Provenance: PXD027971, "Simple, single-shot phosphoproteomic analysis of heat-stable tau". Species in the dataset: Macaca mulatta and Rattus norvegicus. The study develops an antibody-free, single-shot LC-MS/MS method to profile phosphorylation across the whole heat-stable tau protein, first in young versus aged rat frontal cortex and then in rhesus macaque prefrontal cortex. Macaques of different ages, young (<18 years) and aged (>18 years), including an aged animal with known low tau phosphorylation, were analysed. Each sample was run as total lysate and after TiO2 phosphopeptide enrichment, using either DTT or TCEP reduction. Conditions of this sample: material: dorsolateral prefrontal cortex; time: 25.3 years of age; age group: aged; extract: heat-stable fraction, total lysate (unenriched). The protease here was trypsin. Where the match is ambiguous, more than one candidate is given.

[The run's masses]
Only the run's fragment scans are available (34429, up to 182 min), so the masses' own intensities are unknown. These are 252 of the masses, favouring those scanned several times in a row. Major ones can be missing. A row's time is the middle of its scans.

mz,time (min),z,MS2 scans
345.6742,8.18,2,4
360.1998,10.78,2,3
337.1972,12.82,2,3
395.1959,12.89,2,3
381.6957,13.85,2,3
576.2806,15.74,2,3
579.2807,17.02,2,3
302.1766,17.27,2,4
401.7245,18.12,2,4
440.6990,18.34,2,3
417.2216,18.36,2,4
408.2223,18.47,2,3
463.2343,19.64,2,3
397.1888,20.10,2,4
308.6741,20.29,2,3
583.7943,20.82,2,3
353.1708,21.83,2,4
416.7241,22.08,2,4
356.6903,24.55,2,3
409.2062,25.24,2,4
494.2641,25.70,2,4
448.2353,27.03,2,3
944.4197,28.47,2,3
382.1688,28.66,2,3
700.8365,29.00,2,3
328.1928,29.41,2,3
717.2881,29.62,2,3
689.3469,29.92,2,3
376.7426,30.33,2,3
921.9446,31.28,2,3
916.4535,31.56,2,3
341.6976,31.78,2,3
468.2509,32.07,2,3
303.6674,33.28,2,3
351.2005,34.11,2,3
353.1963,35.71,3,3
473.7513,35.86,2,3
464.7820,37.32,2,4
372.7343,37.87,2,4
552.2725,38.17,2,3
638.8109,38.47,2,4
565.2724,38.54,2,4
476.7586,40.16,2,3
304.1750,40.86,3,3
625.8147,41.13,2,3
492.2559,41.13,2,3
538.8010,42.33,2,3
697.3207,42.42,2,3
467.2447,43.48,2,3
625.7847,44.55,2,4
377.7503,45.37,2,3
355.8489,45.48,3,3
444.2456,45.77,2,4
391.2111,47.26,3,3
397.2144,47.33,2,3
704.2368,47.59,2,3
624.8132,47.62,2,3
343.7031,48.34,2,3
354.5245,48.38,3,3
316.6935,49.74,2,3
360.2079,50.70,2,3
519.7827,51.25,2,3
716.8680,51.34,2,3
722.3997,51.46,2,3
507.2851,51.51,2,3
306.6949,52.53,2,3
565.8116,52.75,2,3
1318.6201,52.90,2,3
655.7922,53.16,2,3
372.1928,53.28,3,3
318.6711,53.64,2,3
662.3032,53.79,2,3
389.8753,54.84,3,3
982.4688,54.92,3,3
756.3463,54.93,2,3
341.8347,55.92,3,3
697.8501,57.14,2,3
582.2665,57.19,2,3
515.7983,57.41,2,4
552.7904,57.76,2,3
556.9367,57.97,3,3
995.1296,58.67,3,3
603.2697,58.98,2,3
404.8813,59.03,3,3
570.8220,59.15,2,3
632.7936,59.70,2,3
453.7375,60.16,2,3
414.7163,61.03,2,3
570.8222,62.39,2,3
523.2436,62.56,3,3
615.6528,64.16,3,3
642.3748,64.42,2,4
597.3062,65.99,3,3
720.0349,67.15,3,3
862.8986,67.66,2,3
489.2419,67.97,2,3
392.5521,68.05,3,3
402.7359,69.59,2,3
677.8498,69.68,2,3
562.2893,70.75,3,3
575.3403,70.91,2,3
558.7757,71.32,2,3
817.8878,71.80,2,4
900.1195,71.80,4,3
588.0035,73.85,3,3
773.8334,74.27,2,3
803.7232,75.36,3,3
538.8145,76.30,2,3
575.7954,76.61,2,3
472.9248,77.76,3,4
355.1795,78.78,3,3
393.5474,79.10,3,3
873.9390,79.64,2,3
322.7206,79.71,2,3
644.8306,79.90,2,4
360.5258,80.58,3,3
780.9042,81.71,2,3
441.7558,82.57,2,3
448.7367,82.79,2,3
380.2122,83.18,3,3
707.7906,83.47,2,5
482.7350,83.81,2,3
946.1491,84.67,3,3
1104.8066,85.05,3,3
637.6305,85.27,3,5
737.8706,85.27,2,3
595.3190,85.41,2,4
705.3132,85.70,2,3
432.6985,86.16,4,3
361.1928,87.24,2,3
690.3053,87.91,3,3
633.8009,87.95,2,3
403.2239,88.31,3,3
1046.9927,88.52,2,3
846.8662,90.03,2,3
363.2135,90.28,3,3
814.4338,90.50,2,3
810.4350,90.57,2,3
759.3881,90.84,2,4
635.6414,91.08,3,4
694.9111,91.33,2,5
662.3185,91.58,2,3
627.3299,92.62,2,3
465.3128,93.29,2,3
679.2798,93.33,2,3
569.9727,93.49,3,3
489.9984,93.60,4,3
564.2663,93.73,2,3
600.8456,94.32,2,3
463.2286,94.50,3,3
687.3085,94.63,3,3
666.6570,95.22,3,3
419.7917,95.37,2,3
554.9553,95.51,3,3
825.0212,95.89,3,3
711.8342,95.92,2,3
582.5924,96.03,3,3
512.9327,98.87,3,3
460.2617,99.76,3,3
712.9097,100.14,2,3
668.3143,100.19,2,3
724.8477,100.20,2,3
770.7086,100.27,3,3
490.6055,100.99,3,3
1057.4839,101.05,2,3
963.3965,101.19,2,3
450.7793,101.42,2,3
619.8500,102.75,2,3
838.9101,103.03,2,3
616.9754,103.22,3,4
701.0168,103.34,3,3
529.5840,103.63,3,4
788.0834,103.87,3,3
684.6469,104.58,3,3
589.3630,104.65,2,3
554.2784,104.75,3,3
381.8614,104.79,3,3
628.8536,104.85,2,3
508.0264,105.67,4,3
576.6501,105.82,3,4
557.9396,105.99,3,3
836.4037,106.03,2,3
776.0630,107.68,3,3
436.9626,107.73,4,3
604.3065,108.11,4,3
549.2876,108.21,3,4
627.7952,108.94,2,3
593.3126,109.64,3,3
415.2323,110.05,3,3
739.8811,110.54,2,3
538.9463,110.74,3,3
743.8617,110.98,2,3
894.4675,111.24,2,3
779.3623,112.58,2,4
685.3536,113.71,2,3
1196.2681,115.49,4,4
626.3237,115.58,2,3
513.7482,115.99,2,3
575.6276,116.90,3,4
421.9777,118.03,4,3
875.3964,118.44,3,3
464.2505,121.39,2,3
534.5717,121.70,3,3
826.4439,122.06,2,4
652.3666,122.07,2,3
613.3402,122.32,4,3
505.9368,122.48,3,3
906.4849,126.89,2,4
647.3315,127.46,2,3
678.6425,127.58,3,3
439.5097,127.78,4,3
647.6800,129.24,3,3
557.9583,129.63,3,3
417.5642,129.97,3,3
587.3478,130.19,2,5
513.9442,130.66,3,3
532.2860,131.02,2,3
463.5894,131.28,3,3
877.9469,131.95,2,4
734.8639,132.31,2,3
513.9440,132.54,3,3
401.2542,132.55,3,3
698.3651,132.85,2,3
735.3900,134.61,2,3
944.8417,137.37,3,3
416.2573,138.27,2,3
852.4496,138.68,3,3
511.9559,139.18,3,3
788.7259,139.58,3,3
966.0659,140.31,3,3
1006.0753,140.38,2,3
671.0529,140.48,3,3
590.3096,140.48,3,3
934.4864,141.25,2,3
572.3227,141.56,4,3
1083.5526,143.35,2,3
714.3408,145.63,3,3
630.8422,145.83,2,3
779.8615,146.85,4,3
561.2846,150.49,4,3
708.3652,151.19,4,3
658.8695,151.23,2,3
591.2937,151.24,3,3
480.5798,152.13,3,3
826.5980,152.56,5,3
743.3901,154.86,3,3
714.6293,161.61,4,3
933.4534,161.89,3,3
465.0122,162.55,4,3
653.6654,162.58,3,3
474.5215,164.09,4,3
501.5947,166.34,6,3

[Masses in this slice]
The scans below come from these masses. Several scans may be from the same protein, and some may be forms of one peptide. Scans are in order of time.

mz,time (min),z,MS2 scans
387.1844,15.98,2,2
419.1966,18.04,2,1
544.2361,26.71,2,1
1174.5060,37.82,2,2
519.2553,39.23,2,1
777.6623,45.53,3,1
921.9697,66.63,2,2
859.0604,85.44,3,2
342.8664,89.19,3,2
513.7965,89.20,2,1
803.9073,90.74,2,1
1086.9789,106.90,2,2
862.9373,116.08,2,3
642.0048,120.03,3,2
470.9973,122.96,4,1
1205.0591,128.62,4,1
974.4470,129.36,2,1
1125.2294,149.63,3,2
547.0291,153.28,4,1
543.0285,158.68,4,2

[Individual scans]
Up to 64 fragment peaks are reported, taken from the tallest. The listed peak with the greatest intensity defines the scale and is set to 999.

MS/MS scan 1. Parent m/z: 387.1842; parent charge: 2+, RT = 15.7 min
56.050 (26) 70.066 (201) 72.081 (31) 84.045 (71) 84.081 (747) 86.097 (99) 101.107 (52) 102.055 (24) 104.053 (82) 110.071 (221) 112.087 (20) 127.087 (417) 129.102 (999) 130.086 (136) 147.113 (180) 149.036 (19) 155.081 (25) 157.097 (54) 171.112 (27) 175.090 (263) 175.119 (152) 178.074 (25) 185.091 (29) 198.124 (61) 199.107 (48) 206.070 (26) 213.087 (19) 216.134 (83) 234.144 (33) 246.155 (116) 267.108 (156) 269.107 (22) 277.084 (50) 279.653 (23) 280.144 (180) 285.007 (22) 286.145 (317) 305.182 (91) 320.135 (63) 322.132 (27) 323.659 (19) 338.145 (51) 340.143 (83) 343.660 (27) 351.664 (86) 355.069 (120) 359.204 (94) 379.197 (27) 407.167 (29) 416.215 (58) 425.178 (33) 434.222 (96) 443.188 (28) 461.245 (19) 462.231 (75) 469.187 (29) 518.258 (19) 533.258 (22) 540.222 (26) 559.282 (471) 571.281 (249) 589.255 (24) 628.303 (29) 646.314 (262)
Suggested sequence: AMHEASK
Confidence in the match: 99%
Close rivals: none in contention
Matched peaks: 129.102 = y1-H2O; 84.081 = Imm-K-NH3; 286.145 = y5^2; 175.090 = a2; 571.281 = y5; 110.071 = Imm-H; 147.113 = y1; 130.086 = y1-NH3; 434.222 = y4; 305.182 = y3; 351.664 = y6^2; 216.134 = y2-H2O; 340.143 = b3; 104.053 = Imm-M; 84.045 = Imm-E-H2O; 320.135 = internal HEA-H2O; 416.215 = y4-H2O; 101.107 = Imm-K; 338.145 = internal HEA; 234.144 = y2; 425.178 = internal HEAS; 469.187 = b4; 322.132 = b3-H2O; 540.222 = b5; 102.055 = Imm-E

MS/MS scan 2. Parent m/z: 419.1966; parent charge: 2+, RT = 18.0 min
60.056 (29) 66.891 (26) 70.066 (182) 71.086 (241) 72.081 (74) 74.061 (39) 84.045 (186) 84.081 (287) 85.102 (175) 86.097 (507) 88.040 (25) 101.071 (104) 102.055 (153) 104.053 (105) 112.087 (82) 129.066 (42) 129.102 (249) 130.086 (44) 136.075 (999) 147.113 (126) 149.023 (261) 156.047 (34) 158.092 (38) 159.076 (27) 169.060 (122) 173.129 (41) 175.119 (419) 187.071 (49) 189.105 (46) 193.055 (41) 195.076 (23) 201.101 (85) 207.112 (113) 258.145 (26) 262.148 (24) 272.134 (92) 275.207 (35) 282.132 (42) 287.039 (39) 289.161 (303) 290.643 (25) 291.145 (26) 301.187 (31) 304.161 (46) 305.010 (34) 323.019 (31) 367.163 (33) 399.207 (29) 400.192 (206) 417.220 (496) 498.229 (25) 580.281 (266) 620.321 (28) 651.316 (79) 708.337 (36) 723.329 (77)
Suggested sequence: EGAYQNR
Confidence in the match: 99%
Close rivals: none in contention
Matched peaks: 136.075 = Imm-Y; 417.220 = y3; 175.119 = y1; 289.161 = y2; 580.281 = y4; 400.192 = y3-NH3; 84.045 = Imm-E-H2O; 102.055 = a1; 169.060 = b2-H2O; 101.071 = Imm-Q; 272.134 = y2-NH3; 112.087 = Imm-R-NH3; 651.316 = y5; 187.071 = b2; 282.132 = y4-NH3^2; 129.066 = internal GA; 158.092 = y1-NH3; 708.337 = y6; 399.207 = y3-H2O; 159.076 = a2; 290.643 = y4^2

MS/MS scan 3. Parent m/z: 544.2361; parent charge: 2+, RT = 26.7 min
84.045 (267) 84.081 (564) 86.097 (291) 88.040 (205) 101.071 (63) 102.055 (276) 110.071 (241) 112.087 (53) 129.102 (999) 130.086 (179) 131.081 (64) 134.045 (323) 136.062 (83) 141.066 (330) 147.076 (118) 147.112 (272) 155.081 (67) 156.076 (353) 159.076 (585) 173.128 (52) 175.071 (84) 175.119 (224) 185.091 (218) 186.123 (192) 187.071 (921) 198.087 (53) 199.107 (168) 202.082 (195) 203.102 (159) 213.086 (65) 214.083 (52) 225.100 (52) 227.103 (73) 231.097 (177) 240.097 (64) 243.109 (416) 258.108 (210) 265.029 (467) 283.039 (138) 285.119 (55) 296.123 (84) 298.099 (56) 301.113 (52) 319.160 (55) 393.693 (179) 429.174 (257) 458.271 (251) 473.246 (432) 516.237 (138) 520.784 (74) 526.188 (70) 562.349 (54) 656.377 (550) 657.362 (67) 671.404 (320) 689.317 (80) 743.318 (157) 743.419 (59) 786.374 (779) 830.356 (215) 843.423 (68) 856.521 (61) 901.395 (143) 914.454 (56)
Suggested sequence: GEASSLNGESH
Confidence in the match: 99%
Close rivals: none in contention
Matched peaks: 187.071 = b2; 159.076 = a2; 243.109 = y2; 156.076 = y1; 86.097 = Imm-L/I; 102.055 = Imm-E; 84.045 = Imm-E-H2O; 429.174 = y4; 110.071 = Imm-H; 830.356 = y8; 258.108 = b3; 743.318 = y7; 901.395 = y9; 526.188 = y5-NH3; 240.097 = b3-H2O; 301.113 = internal NGE; 225.100 = y2-H2O

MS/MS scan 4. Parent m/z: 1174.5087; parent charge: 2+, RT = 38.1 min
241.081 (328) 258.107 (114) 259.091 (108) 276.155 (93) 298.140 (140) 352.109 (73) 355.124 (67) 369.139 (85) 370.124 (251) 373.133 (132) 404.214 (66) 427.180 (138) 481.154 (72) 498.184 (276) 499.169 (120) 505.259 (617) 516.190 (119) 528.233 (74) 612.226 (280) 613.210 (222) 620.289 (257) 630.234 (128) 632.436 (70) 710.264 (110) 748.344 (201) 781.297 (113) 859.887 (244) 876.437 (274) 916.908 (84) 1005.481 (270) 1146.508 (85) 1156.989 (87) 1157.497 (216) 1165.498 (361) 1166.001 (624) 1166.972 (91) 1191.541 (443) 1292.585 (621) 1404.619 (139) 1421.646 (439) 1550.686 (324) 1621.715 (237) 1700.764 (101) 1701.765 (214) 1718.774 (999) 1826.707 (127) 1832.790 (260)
Suggested sequence: QEEENPAEETGEEKQDTQEK
Confidence in the match: 99%
Close rivals: none in contention
Matched peaks: 1718.774 = y15; 1166.001 = p-NH3^2; 1292.585 = y11; 505.259 = y4; 1191.541 = y10; 1421.646 = y12; 1165.498 = p-H2O^2; 241.081 = b2-NH3; 1550.686 = y13; 612.226 = b5-H2O; 498.184 = b4-H2O; 876.437 = y7; 1005.481 = y8; 1832.790 = y16; 620.289 = y5; 370.124 = b3-NH3; 859.887 = y15^2; 1621.715 = y14; 613.210 = b5-NH3; 748.344 = y6; 298.140 = internal PAE; 1404.619 = y12-NH3; 427.180 = internal PAEE; 373.133 = internal EEN; 630.234 = b5; 1826.707 = b16-NH3; 499.169 = b4-NH3; 516.190 = b4; 258.107 = b2; 781.297 = b7-NH3; 710.264 = b6-NH3; 259.091 = internal EE; 1700.764 = y15-H2O; 276.155 = y2; 369.139 = b3-H2O; 916.908 = y16^2; 355.124 = internal EEN-H2O; 404.214 = y3

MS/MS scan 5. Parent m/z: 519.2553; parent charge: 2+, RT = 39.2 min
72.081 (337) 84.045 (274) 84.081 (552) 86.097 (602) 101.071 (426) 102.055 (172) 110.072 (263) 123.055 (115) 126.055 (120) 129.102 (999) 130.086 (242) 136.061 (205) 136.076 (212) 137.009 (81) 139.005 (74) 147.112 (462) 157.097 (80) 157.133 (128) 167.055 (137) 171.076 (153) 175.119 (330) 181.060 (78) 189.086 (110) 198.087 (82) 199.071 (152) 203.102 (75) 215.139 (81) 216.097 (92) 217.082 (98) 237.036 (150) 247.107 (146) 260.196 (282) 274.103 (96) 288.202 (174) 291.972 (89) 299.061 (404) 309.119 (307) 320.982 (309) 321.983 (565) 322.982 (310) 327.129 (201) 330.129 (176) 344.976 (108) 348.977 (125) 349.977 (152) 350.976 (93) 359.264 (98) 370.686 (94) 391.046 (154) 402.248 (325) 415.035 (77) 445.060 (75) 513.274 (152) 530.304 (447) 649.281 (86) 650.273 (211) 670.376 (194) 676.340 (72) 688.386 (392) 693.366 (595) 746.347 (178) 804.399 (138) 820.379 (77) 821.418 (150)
Suggested sequence: ESQYQNLR
Confidence in the match: 99%
Close rivals: none in contention
Matched peaks: 86.097 = Imm-L/I; 693.366 = y5; 530.304 = y4; 101.071 = Imm-Q; 175.119 = y1; 402.248 = y3; 84.045 = Imm-E-H2O; 136.076 = Imm-Y; 327.129 = b3-H2O; 288.202 = y2; 102.055 = a1; 199.071 = b2-H2O; 513.274 = y4-NH3; 821.418 = y6; 804.399 = y6-NH3; 189.086 = a2; 217.082 = b2; 676.340 = y5-NH3

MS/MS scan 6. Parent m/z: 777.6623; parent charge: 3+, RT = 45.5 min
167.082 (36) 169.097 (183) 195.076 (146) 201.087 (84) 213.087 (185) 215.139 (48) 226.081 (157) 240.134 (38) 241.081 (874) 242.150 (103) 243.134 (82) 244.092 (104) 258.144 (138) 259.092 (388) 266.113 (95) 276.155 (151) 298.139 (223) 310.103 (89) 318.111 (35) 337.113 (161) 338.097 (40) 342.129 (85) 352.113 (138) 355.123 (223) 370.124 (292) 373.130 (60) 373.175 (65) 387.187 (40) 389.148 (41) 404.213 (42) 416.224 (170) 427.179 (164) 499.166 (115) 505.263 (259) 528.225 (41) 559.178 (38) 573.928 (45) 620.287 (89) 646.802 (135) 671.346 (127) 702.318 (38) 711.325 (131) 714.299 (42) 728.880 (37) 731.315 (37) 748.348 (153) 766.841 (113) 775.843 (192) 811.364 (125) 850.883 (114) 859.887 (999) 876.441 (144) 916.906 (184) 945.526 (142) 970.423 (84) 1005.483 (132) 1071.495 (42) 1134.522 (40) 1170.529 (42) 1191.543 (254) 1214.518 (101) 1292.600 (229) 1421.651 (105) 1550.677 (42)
Relative to scan 4, this peptide measures about 17.04 Da lighter. Shared peaks include scan 4's y6, y7, y8, y10, y11, y13, y15^2 and y16^2.
Suggested sequence: (pyro)-QEEENPAEETGEEKQDTQEK
Confidence in the match: 99%
Close rivals: none in contention
Matched peaks: 859.887 = y15^2; 241.081 = b2; 259.092 = internal EE; 370.124 = b3; 505.263 = y4; 1191.543 = y10; 1292.600 = y11; 298.139 = internal PAE; 775.843 = y13^2; 213.087 = a2; 916.906 = y16^2; 169.097 = internal PA; 427.179 = internal PAEE; 226.081 = internal EN-H2O; 748.348 = y6; 276.155 = y2; 876.441 = y7; 258.144 = y2-H2O; 352.113 = b3-H2O; 646.802 = y11^2; 1005.483 = y8; 711.325 = y12^2; 811.364 = y14^2; 499.166 = b4; 850.883 = y15-H2O^2; 766.841 = y13-H2O^2; 244.092 = internal EN; 620.287 = y5; 342.129 = a3; 201.087 = internal AE; 1550.677 = y13; 404.213 = y3; 528.225 = internal PAEET; 1134.522 = y9; 387.187 = y3-NH3; 702.318 = y12-H2O^2; 731.315 = y6-NH3

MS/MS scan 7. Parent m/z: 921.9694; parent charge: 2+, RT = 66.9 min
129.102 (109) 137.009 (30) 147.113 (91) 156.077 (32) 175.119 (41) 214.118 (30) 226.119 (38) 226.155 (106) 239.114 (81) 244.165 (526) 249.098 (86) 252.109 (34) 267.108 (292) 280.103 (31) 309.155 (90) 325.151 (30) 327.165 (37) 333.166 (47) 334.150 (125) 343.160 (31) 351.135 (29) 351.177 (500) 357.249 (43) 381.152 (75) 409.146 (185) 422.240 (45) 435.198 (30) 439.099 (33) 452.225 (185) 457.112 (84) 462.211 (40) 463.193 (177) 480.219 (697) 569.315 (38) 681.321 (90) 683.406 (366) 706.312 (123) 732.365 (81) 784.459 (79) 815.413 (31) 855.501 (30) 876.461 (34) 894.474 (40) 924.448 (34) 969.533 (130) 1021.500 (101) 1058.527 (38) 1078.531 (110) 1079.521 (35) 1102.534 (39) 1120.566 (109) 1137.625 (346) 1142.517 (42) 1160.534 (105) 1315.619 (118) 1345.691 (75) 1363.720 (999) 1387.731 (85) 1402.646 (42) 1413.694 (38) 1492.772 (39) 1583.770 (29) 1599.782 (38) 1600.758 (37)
Suggested sequence: VNHEPEPAGGATPGATLPK
Confidence in the match: 99%
Close rivals: none in contention
Matched peaks: 1363.720 = y15; 480.219 = b4; 244.165 = y2; 351.177 = b3; 683.406 = y7; 1137.625 = y13; 267.108 = internal HE; 452.225 = a4; 463.193 = b4-NH3; 969.533 = y11; 334.150 = b3-NH3; 706.312 = b6; 129.102 = y1-H2O; 226.155 = y2-H2O; 1160.534 = b12; 147.113 = y1; 249.098 = internal HE-H2O; 239.114 = internal HE-CO; 784.459 = y8; 381.152 = internal NHE; 333.166 = b3-H2O; 357.249 = y3; 1142.517 = b12-H2O; 462.211 = b4-H2O; 1492.772 = y16; 1599.782 = b17; 226.119 = internal PAG; 569.315 = y13^2; 327.165 = internal GATP; 252.109 = internal NH; 815.413 = y17^2; 214.118 = b2; 855.501 = y9

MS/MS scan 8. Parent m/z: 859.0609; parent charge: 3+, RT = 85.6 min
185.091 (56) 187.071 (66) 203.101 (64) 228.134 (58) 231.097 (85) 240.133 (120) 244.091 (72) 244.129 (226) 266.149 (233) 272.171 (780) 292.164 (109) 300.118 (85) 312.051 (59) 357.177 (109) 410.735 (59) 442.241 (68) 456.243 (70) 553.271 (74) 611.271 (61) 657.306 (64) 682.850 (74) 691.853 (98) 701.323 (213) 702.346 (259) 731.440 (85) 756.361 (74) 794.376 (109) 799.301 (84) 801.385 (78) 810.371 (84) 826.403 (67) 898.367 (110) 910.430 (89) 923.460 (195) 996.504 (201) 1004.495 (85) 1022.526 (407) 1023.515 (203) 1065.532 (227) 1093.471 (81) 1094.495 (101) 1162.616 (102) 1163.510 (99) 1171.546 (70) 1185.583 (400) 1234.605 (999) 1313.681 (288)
Suggested sequence: no confident match

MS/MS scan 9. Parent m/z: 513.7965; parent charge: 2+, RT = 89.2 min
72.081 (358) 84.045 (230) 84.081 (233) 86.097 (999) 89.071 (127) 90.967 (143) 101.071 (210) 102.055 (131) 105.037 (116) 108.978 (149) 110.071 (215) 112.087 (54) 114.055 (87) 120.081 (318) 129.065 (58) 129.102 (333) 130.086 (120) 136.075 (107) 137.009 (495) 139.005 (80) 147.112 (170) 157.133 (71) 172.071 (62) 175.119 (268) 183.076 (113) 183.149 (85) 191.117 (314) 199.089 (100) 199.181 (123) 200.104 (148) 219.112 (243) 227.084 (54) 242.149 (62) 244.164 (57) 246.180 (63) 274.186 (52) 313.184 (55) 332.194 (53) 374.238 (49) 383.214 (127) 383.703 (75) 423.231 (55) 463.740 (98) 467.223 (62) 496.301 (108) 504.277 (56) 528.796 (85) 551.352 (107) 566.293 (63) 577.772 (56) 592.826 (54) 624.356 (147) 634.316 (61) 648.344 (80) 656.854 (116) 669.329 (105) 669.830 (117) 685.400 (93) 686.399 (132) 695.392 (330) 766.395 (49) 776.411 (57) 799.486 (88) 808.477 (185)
Suggested sequence: AFLAQIHAR
Confidence in the match: 99%
Close rivals: none in contention
Matched peaks: 86.097 = Imm-L/I; 695.392 = y6; 120.081 = Imm-F; 191.117 = a2; 175.119 = y1; 219.112 = b2; 84.045 = Imm-Q-NH3; 110.071 = Imm-H; 101.071 = Imm-Q; 808.477 = y7; 624.356 = y5; 383.214 = y3; 496.301 = y4; 313.184 = internal LAQ; 112.087 = Imm-R-NH3; 332.194 = b3

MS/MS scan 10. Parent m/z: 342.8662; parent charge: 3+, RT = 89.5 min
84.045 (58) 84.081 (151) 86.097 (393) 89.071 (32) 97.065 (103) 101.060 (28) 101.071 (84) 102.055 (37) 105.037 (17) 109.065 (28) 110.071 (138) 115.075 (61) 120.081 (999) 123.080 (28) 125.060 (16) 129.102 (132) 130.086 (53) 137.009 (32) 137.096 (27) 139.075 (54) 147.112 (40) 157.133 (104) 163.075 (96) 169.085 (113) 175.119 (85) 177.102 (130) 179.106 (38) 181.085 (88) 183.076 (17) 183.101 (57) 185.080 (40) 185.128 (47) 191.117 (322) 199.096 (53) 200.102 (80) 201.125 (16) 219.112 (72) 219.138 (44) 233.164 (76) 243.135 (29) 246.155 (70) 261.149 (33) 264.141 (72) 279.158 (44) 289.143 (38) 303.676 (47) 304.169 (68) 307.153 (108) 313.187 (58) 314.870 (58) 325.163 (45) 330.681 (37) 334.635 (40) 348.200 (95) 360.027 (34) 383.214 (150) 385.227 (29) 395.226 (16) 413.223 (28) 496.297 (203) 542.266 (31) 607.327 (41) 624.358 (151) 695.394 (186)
The same neutral mass as scan 9, in a different charge state and at about the same time. Recurring here: that scan's b2, y1, y3, y4, y5 and y6.
Suggested sequence: AFLAQIHAR
Confidence in the match: 99%
Close rivals: none in contention
Matched peaks: 120.081 = Imm-F; 86.097 = Imm-L/I; 191.117 = a2; 496.297 = y4; 695.394 = y6; 624.358 = y5; 383.214 = y3; 110.071 = Imm-H; 157.133 = internal LA-CO; 348.200 = y6^2; 175.119 = y1; 101.071 = Imm-Q; 200.102 = internal AQ; 219.112 = b2; 246.155 = y2; 304.169 = y5-NH3^2; 84.045 = Imm-Q-NH3; 313.187 = internal LAQ; 185.128 = internal LA; 607.327 = y5-NH3

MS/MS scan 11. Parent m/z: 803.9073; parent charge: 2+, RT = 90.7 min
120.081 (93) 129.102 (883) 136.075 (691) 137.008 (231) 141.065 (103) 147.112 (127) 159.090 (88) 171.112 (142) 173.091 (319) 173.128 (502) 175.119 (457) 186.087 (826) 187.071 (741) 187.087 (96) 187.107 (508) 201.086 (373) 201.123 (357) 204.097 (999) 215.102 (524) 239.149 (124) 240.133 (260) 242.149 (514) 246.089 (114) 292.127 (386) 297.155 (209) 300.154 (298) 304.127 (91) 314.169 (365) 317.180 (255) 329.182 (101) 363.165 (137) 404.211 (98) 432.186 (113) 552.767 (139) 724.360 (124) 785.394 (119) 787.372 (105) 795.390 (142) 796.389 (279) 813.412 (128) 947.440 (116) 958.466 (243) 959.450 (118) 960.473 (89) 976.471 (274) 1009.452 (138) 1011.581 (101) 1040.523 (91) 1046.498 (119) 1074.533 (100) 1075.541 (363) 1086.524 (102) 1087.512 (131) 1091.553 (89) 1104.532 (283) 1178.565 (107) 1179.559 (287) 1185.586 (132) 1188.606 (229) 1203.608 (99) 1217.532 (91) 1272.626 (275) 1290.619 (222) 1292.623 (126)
Suggested sequence: QKLQDEAYQVSLQG
Confidence in the match: 90%
Close rivals: none in contention
Matched peaks: 204.097 = y2; 186.087 = y2-H2O; 187.071 = y2-NH3; 136.075 = Imm-Y; 300.154 = y3-NH3; 1104.532 = b9; 796.389 = b7-NH3; 1272.626 = b11-H2O; 976.471 = b8; 240.133 = b2-NH3; 317.180 = y3; 958.466 = b8-H2O; 1290.619 = b11; 795.390 = p-NH3^2; 552.767 = b9^2; 363.165 = internal AYQ; 1185.586 = b10-H2O; 1087.512 = b9-NH3; 813.412 = b7; 239.149 = b2-H2O; 724.360 = b6-H2O; 959.450 = b8-NH3; 1086.524 = b9-H2O; 329.182 = internal SLQ; 1203.608 = b10; 404.211 = y4

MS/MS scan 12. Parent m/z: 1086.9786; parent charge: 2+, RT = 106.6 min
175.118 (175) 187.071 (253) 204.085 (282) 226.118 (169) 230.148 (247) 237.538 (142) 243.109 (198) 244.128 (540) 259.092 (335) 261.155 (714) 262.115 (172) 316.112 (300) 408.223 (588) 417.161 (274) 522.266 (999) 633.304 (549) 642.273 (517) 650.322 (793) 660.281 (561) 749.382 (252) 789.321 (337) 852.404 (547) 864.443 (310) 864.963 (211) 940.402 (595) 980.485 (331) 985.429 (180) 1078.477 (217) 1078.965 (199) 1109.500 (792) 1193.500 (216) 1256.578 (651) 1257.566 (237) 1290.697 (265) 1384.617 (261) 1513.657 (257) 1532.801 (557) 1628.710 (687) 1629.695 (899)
Suggested sequence: ADETKDEQFEQCVQNFNK
Confidence in the match: 99%
Close rivals: none in contention
Matched peaks: 522.266 = y4; 650.322 = y5; 1109.500 = y9; 261.155 = y2; 1628.710 = y13; 1256.578 = y10; 408.223 = y3; 660.281 = b6; 633.304 = y5-NH3; 852.404 = y7; 244.128 = y2-NH3; 642.273 = b6-H2O; 789.321 = b7; 316.112 = b3; 417.161 = b4; 1384.617 = y11; 1513.657 = y12; 187.071 = b2; 749.382 = y6; 230.148 = internal TK; 1078.477 = p-NH3^2; 1193.500 = b10; 243.109 = internal QN; 985.429 = y16-NH3^2

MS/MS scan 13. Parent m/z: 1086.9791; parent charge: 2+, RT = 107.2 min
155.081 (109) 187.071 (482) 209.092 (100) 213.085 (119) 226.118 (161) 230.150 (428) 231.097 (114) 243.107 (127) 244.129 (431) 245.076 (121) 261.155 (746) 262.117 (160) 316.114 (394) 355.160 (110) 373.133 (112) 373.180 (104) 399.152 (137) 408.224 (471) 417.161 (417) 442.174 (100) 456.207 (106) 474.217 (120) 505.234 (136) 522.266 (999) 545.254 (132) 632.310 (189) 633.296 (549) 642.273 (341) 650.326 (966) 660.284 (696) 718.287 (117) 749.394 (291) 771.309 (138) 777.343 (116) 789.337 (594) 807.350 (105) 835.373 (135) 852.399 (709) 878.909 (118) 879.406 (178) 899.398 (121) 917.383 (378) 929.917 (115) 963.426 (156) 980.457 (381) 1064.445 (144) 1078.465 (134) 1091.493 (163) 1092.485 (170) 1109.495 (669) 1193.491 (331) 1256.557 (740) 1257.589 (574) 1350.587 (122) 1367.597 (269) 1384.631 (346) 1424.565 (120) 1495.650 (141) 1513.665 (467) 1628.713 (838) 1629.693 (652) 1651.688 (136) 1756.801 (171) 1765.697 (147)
The same precursor as scan 12. Shared peaks include that scan's y5, y6, y7, y9, y10, y11, y12 and y13.
Suggested sequence: ADETKDEQFEQCVQNFNK
Confidence in the match: 99%
Close rivals: none in contention
Matched peaks: 522.266 = y4; 650.326 = y5; 1628.713 = y13; 261.155 = y2; 1256.557 = y10; 852.399 = y7; 660.284 = b6; 1109.495 = y9; 789.337 = b7; 633.296 = y5-NH3; 187.071 = b2; 408.224 = y3; 1513.665 = y12; 244.129 = y2-NH3; 230.150 = internal TK; 417.161 = b4; 316.114 = b3; 980.457 = y8; 917.383 = b8; 1384.631 = y11; 642.273 = b6-H2O; 1193.491 = b10; 749.394 = y6; 1367.597 = y11-NH3; 879.406 = y14^2 isotope; 1756.801 = y14; 1092.485 = y9-NH3; 1091.493 = y9-H2O; 262.117 = internal NF; 963.426 = y8-NH3; 1064.445 = b9; 1495.650 = y12-H2O; 771.309 = b7-H2O; 399.152 = b4-H2O; 505.234 = y4-NH3; 1651.688 = b14; 835.373 = y7-NH3; 1078.465 = p-NH3^2; 545.254 = b5; 243.107 = internal QN; 245.076 = internal DE; 474.217 = internal DETK; 1424.565 = b12; 213.085 = internal ET-H2O; 878.909 = y14^2; 231.097 = internal ET; 373.133 = internal DEQ

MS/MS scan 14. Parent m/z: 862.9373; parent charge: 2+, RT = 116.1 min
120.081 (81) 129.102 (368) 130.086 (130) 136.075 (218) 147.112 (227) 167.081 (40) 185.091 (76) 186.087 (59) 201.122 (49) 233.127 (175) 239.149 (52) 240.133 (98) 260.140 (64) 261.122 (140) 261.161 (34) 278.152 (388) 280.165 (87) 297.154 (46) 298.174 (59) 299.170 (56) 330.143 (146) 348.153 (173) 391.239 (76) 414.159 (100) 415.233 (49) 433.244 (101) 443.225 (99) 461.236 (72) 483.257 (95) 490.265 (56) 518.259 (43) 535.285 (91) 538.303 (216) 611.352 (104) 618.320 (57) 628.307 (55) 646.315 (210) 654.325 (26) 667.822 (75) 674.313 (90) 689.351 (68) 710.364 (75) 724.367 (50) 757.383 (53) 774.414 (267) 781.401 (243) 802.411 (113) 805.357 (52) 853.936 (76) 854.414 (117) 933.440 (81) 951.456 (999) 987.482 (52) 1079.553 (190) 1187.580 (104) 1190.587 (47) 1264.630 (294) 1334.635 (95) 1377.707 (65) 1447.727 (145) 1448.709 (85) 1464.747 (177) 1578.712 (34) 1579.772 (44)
Suggested sequence: YPSLGQKPGGSDFLMK
Confidence in the match: 99%
Close rivals: none in contention
Matched peaks: 951.456 = y9; 278.152 = y2; 129.102 = y1-H2O; 1264.630 = y12; 774.414 = b7; 781.401 = y15^2; 147.112 = y1; 136.075 = Imm-Y; 538.303 = y4; 646.315 = b6; 1079.553 = y10; 1464.747 = y14; 233.127 = a2; 348.153 = b3; 330.143 = b3-H2O; 1447.727 = b14; 261.122 = b2; 130.086 = y1-NH3; 854.414 = y8; 611.352 = internal PSLGQK; 1187.580 = b12; 433.244 = a4; 414.159 = internal PGGSD; 443.225 = b4-H2O; 483.257 = internal PSLGQ; 1334.635 = b13; 280.165 = internal PSL-H2O; 933.440 = y9-H2O; 120.081 = Imm-F; 391.239 = y3; 853.936 = p-H2O^2; 185.091 = internal PS; 667.822 = b13^2; 461.236 = b4; 689.351 = y13^2; 1377.707 = y13; 260.140 = y2-H2O; 186.087 = internal GQ; 298.174 = internal PSL; 618.320 = a6; 299.170 = internal LGQ; 490.265 = a5; 628.307 = b6-H2O; 757.383 = b7-NH3; 724.367 = b14^2; 201.122 = internal SL; 1190.587 = y11-NH3; 518.259 = b5; 167.081 = internal PS-H2O

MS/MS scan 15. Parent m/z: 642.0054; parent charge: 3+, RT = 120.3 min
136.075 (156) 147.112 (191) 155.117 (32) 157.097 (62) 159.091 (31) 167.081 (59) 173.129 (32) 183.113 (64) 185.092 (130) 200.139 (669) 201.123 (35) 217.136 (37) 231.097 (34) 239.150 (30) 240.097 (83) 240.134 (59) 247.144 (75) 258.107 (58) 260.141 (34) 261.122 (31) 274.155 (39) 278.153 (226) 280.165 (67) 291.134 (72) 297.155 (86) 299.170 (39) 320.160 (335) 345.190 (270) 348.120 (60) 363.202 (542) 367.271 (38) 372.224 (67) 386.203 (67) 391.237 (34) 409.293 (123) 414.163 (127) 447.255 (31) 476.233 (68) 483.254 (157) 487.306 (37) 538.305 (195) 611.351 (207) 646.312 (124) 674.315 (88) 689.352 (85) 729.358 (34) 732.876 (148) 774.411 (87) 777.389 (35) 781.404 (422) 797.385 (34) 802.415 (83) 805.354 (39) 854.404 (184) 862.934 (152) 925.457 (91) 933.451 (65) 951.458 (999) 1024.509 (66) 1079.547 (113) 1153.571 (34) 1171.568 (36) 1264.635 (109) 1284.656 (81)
Compared with scan 14, this peptide measures about 199.13 Da heavier. Recurring here: scan 14's y2, y3, y4, y8, y9, y10, y12 and y15^2.
Suggested sequence: AKYPSLGQKPGGSDFLMK
Confidence in the match: 99%
Close rivals: none in contention
Matched peaks: 951.458 = y9; 200.139 = b2; 363.202 = b3; 781.404 = y15^2; 345.190 = b3-H2O; 278.153 = y2; 611.351 = internal PSLGQK; 538.305 = y4; 147.112 = y1; 854.404 = y8; 483.254 = internal PSLGQ; 136.075 = Imm-Y; 862.934 = y16^2; 732.876 = y14^2; 185.092 = internal PS; 414.163 = internal PGGSD; 1079.547 = y10; 1264.635 = y12; 476.233 = y9^2; 386.203 = internal SLGQ; 933.451 = y9-H2O; 183.113 = b2-NH3; 157.097 = internal PS-CO; 167.081 = internal PS-H2O; 299.170 = internal LGQ; 201.123 = internal SL; 260.141 = y2-H2O; 391.237 = y3; 797.385 = y7; 173.129 = internal SL-CO; 261.122 = y2-NH3

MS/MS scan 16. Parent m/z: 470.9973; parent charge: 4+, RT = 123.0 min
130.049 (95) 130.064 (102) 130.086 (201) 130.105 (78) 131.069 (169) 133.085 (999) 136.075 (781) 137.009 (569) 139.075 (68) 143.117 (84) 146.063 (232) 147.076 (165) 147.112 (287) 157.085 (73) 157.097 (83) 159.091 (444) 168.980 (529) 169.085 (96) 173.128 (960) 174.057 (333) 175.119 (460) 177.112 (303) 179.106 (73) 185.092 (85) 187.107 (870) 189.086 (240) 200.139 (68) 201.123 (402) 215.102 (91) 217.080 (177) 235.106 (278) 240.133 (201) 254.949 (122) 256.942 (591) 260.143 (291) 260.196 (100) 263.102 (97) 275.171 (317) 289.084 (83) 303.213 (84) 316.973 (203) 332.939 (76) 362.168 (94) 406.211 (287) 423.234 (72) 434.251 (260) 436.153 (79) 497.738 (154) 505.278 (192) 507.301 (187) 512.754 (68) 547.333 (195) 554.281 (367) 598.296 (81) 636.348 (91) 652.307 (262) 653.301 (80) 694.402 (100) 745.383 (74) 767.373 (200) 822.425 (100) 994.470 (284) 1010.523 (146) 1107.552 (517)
Compared with scan 14, the neutral mass is about 156.10 Da heavier. Shifted by that mass: that scan's y1 to 303.213 (y2 here), y2 to 434.251 (y3 here), y3 to 547.333 (y4 here), y4 to 694.402 (y5 here), y9 to 1107.552 (y10 here).
Suggested sequence: YPSLGQKPGGSDFLMKR
Confidence in the match: 90%
Close rivals: none in contention
Matched peaks: 136.075 = Imm-Y; 1107.552 = y10; 175.119 = y1; 554.281 = y10^2; 434.251 = y3; 547.333 = y4; 694.402 = y5; 303.213 = y2

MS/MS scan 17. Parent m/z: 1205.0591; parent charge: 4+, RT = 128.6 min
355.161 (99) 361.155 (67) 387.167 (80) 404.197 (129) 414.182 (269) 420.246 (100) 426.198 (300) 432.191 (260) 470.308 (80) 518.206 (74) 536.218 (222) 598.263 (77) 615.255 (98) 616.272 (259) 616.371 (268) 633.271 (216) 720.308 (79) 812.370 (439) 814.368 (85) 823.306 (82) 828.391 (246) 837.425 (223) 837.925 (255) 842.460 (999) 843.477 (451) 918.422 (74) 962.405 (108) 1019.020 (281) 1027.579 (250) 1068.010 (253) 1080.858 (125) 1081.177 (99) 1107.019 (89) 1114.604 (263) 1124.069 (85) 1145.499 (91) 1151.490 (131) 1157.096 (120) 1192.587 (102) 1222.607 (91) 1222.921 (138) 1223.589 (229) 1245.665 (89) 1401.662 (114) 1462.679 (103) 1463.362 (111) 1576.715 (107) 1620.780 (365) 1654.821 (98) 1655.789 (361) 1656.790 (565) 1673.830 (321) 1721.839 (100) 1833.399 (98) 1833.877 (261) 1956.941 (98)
Suggested sequence: unassigned

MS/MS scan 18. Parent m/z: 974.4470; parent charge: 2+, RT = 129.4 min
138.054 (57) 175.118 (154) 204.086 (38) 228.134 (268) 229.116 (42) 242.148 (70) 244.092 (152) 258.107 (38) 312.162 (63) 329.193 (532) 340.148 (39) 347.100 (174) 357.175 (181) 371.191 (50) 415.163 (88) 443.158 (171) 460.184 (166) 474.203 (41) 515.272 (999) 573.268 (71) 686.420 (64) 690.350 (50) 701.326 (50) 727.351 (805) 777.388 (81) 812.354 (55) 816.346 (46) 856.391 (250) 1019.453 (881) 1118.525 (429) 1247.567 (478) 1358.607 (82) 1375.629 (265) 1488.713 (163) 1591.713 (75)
Suggested sequence: LNECLQEVYEPDWPGR
Confidence in the match: 99%
Close rivals: none in contention
Matched peaks: 515.272 = y4; 1019.453 = y8; 727.351 = y6; 329.193 = y3; 1247.567 = y10; 1118.525 = y9; 228.134 = b2; 1375.629 = y11; 856.391 = y7; 357.175 = b3; 347.100 = internal NEC; 443.158 = b4-NH3; 460.184 = b4; 1488.713 = y12; 175.118 = y1; 244.092 = internal NE; 1358.607 = y11-NH3; 1591.713 = y13; 573.268 = b5; 242.148 = internal LQ; 312.162 = y3-NH3; 812.354 = b7-H2O; 701.326 = b6; 371.191 = internal LQE; 229.116 = internal EV; 474.203 = internal ECLQ; 340.148 = b3-NH3; 258.107 = internal QE

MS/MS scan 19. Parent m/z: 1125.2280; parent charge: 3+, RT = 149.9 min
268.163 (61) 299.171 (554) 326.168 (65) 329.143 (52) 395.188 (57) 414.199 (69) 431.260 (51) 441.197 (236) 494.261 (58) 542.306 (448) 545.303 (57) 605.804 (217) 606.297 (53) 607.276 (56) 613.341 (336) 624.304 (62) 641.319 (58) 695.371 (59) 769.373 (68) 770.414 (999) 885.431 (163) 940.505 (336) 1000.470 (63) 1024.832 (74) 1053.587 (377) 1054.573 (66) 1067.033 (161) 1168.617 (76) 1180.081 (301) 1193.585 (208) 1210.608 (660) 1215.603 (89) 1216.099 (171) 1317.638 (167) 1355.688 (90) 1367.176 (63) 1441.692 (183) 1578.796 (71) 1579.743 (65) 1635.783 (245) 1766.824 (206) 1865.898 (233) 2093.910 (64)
Suggested sequence: VQALNDVGFAPEPAVVMGHSGEDLPMVAPGNVR
Confidence in the match: 99%
Close rivals: none in contention
Matched peaks: 299.171 = b3; 542.306 = y5; 1053.587 = y10; 613.341 = y6; 940.505 = y9; 1180.081 = y23^2; 1635.783 = y16; 1865.898 = y18; 1766.824 = y17; 1441.692 = y14; 1216.099 = y24^2 isotope; 1317.638 = y26^2; 1067.033 = y21^2; 1215.603 = y24^2; 1168.617 = y11; 1578.796 = y15; 414.199 = internal ALND; 326.168 = internal DLP; 1367.176 = y27^2; 624.304 = b6-NH3; 268.163 = internal PAV; 695.371 = y7-NH3; 494.261 = internal PEPAV; 641.319 = b6; 329.143 = internal NDV

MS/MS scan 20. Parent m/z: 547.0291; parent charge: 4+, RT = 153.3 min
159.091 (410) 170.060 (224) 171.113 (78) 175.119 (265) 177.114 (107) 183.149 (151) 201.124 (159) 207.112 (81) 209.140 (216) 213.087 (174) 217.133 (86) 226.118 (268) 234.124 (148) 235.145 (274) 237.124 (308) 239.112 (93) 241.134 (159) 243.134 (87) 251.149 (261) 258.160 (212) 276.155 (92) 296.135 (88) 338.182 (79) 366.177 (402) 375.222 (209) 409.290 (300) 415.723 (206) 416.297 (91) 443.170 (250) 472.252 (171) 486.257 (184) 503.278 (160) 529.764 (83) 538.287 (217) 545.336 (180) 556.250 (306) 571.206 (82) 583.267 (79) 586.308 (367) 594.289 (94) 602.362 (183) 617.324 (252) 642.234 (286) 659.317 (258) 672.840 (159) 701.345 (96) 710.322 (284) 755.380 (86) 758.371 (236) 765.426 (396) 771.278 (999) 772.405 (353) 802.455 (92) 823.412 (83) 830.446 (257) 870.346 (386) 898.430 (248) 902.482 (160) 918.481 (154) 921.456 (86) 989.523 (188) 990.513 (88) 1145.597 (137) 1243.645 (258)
Suggested sequence: THGM(ox)LPGLEPFSHYTLNVR
Confidence in the match: 99%
Close rivals: none in contention
Matched peaks: 765.426 = y6; 556.250 = b5; 710.322 = b7; 175.119 = y1; 617.324 = y10^2; 443.170 = b4; 758.371 = y13-NH3^2; 989.523 = y8; 486.257 = y8-H2O^2; 602.362 = y5; 213.087 = b4-H2O^2; 902.482 = y7; 672.840 = y11-H2O^2; 239.112 = b2; 296.135 = b3; 823.412 = b8

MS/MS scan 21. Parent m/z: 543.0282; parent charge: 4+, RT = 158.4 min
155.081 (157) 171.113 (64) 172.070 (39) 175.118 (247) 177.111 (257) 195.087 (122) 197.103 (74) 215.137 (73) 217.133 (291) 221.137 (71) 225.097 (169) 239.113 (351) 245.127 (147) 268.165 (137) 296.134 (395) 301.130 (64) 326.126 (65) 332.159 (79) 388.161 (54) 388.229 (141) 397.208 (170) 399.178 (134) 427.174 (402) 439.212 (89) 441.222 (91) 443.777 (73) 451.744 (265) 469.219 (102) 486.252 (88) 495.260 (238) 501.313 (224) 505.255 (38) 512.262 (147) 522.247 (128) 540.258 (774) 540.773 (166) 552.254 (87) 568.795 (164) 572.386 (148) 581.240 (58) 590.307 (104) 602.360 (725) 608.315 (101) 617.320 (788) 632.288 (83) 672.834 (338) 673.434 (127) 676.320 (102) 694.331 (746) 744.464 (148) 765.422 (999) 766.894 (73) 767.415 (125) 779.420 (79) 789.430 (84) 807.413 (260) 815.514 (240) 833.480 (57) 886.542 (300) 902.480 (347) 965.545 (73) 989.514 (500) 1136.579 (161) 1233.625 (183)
Compared with scan 20, the neutral mass is about 16.00 Da lighter. Recurring here: scan 20's b2, b3, y1, y5, y6, y7, y8 and y10^2. Shifted by that mass: scan 20's b4 to 427.174, b5 to 540.258, b7 to 694.331, b8 to 807.413.
Suggested sequence: THGMLPGLEPFSHYTLNVR
Confidence in the match: 99%
Close rivals: none in contention
Matched peaks: 765.422 = y6; 617.320 = y10^2; 540.258 = b5; 694.331 = b7; 602.360 = y5; 989.514 = y8; 427.174 = b4; 296.134 = b3; 239.113 = b2; 902.480 = y7; 672.834 = y11-H2O^2; 217.133 = internal PF-CO; 451.744 = y7^2; 807.413 = b8; 175.118 = y1; 495.260 = y8^2; 501.313 = y4; 1233.625 = y10; 397.208 = internal PGLE; 225.097 = internal SH; 568.795 = y9^2; 1136.579 = y9; 155.081 = internal PG; 512.262 = a5; 245.127 = internal PF; 388.229 = y3; 268.165 = internal LPG; 399.178 = a4; 522.247 = b5-H2O; 195.087 = internal HG; 676.320 = b7-H2O; 469.219 = internal PFSH; 608.315 = y10-H2O^2; 439.212 = internal HGML; 486.252 = y8-H2O^2; 332.159 = internal PFS; 779.420 = a8; 197.103 = internal SH-CO; 215.137 = internal TL; 766.894 = y13^2; 326.126 = internal HGM; 171.113 = internal GL; 301.130 = internal HY; 388.161 = internal SHY
Looks chimeric with: TKEQASHLGGAVFSGAGNIAAATGLVKR, charge 5, m/z 543.10; its peaks: 572.386 = y5; 673.434 = y6; 744.464 = y7; 886.542 = y9

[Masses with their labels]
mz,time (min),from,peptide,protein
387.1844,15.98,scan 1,AMHEASK,Myc box-dependent-interacting protein 1 (G7NB43)
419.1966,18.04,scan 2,EGAYQNR,IQSEC2
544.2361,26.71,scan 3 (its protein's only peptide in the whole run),GEASSLNGESH,YAF2 (rests on one peptide)
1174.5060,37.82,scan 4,QEEENPAEETGEEKQDTQEK,ENSA
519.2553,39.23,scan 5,ESQYQNLR,IQSEC2
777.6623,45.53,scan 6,(pyro)-QEEENPAEETGEEKQDTQEK,ENSA
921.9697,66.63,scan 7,VNHEPEPAGGATPGATLPK,Myc box-dependent-interacting protein 1 (G7NB43)
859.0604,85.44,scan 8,unlabelled,-
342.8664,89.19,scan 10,AFLAQIHAR,DTNA
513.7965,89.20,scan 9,AFLAQIHAR,DTNA
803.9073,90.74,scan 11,QKLQDEAYQVSLQG,DTNA
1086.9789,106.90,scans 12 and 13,ADETKDEQFEQCVQNFNK,Myc box-dependent-interacting protein 1 (G7NB43)
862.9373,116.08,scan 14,YPSLGQKPGGSDFLMK,ENSA
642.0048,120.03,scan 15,AKYPSLGQKPGGSDFLMK,ENSA
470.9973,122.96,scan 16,YPSLGQKPGGSDFLMKR,ENSA
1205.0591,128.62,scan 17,unlabelled,-
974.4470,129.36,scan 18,LNECLQEVYEPDWPGR,Myc box-dependent-interacting protein 1 (G7NB43)
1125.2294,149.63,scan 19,VQALNDVGFAPEPAVVMGHSGEDLPMVAPGNVR,NRCAM
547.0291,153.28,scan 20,THGM(ox)LPGLEPFSHYTLNVR,NRCAM
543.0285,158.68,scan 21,THGMLPGLEPFSHYTLNVR,NRCAM

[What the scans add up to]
- Scans 1, 7, 12, 13 and 18: 4 peptides of Myc box-dependent-interacting protein 1 (EGK_05768, G7NB43). These scans cover residues 36-53, 74-80, 82-97 and 312-330 of its 593 residues.
- Scans 2 and 5: 2 peptides of IQ motif and Sec7 domain ArfGEF 2 (IQSEC2, A0A1D5QE91). These scans cover residues 86-93 and 120-126 of its 1488 residues.
- Scans 4, 6, 14, 15 and 16: 4 peptides of Alpha-endosulfine (ENSA, A0A1D5QWW1). These scans cover residues 5-24 and 39-57 of its 159 residues.
- Scans 9, 10 and 11: 2 peptides of Dystrobrevin alpha (DTNA, F7ELA6). These scans cover residues 697-705 and 759-772 of its 772 residues.
- Scans 19, 20 and 21: 2 peptides of Neuronal cell adhesion molecule (NRCAM, F6V7H4). These scans cover residues 821-853 and 911-929 of its 1308 residues.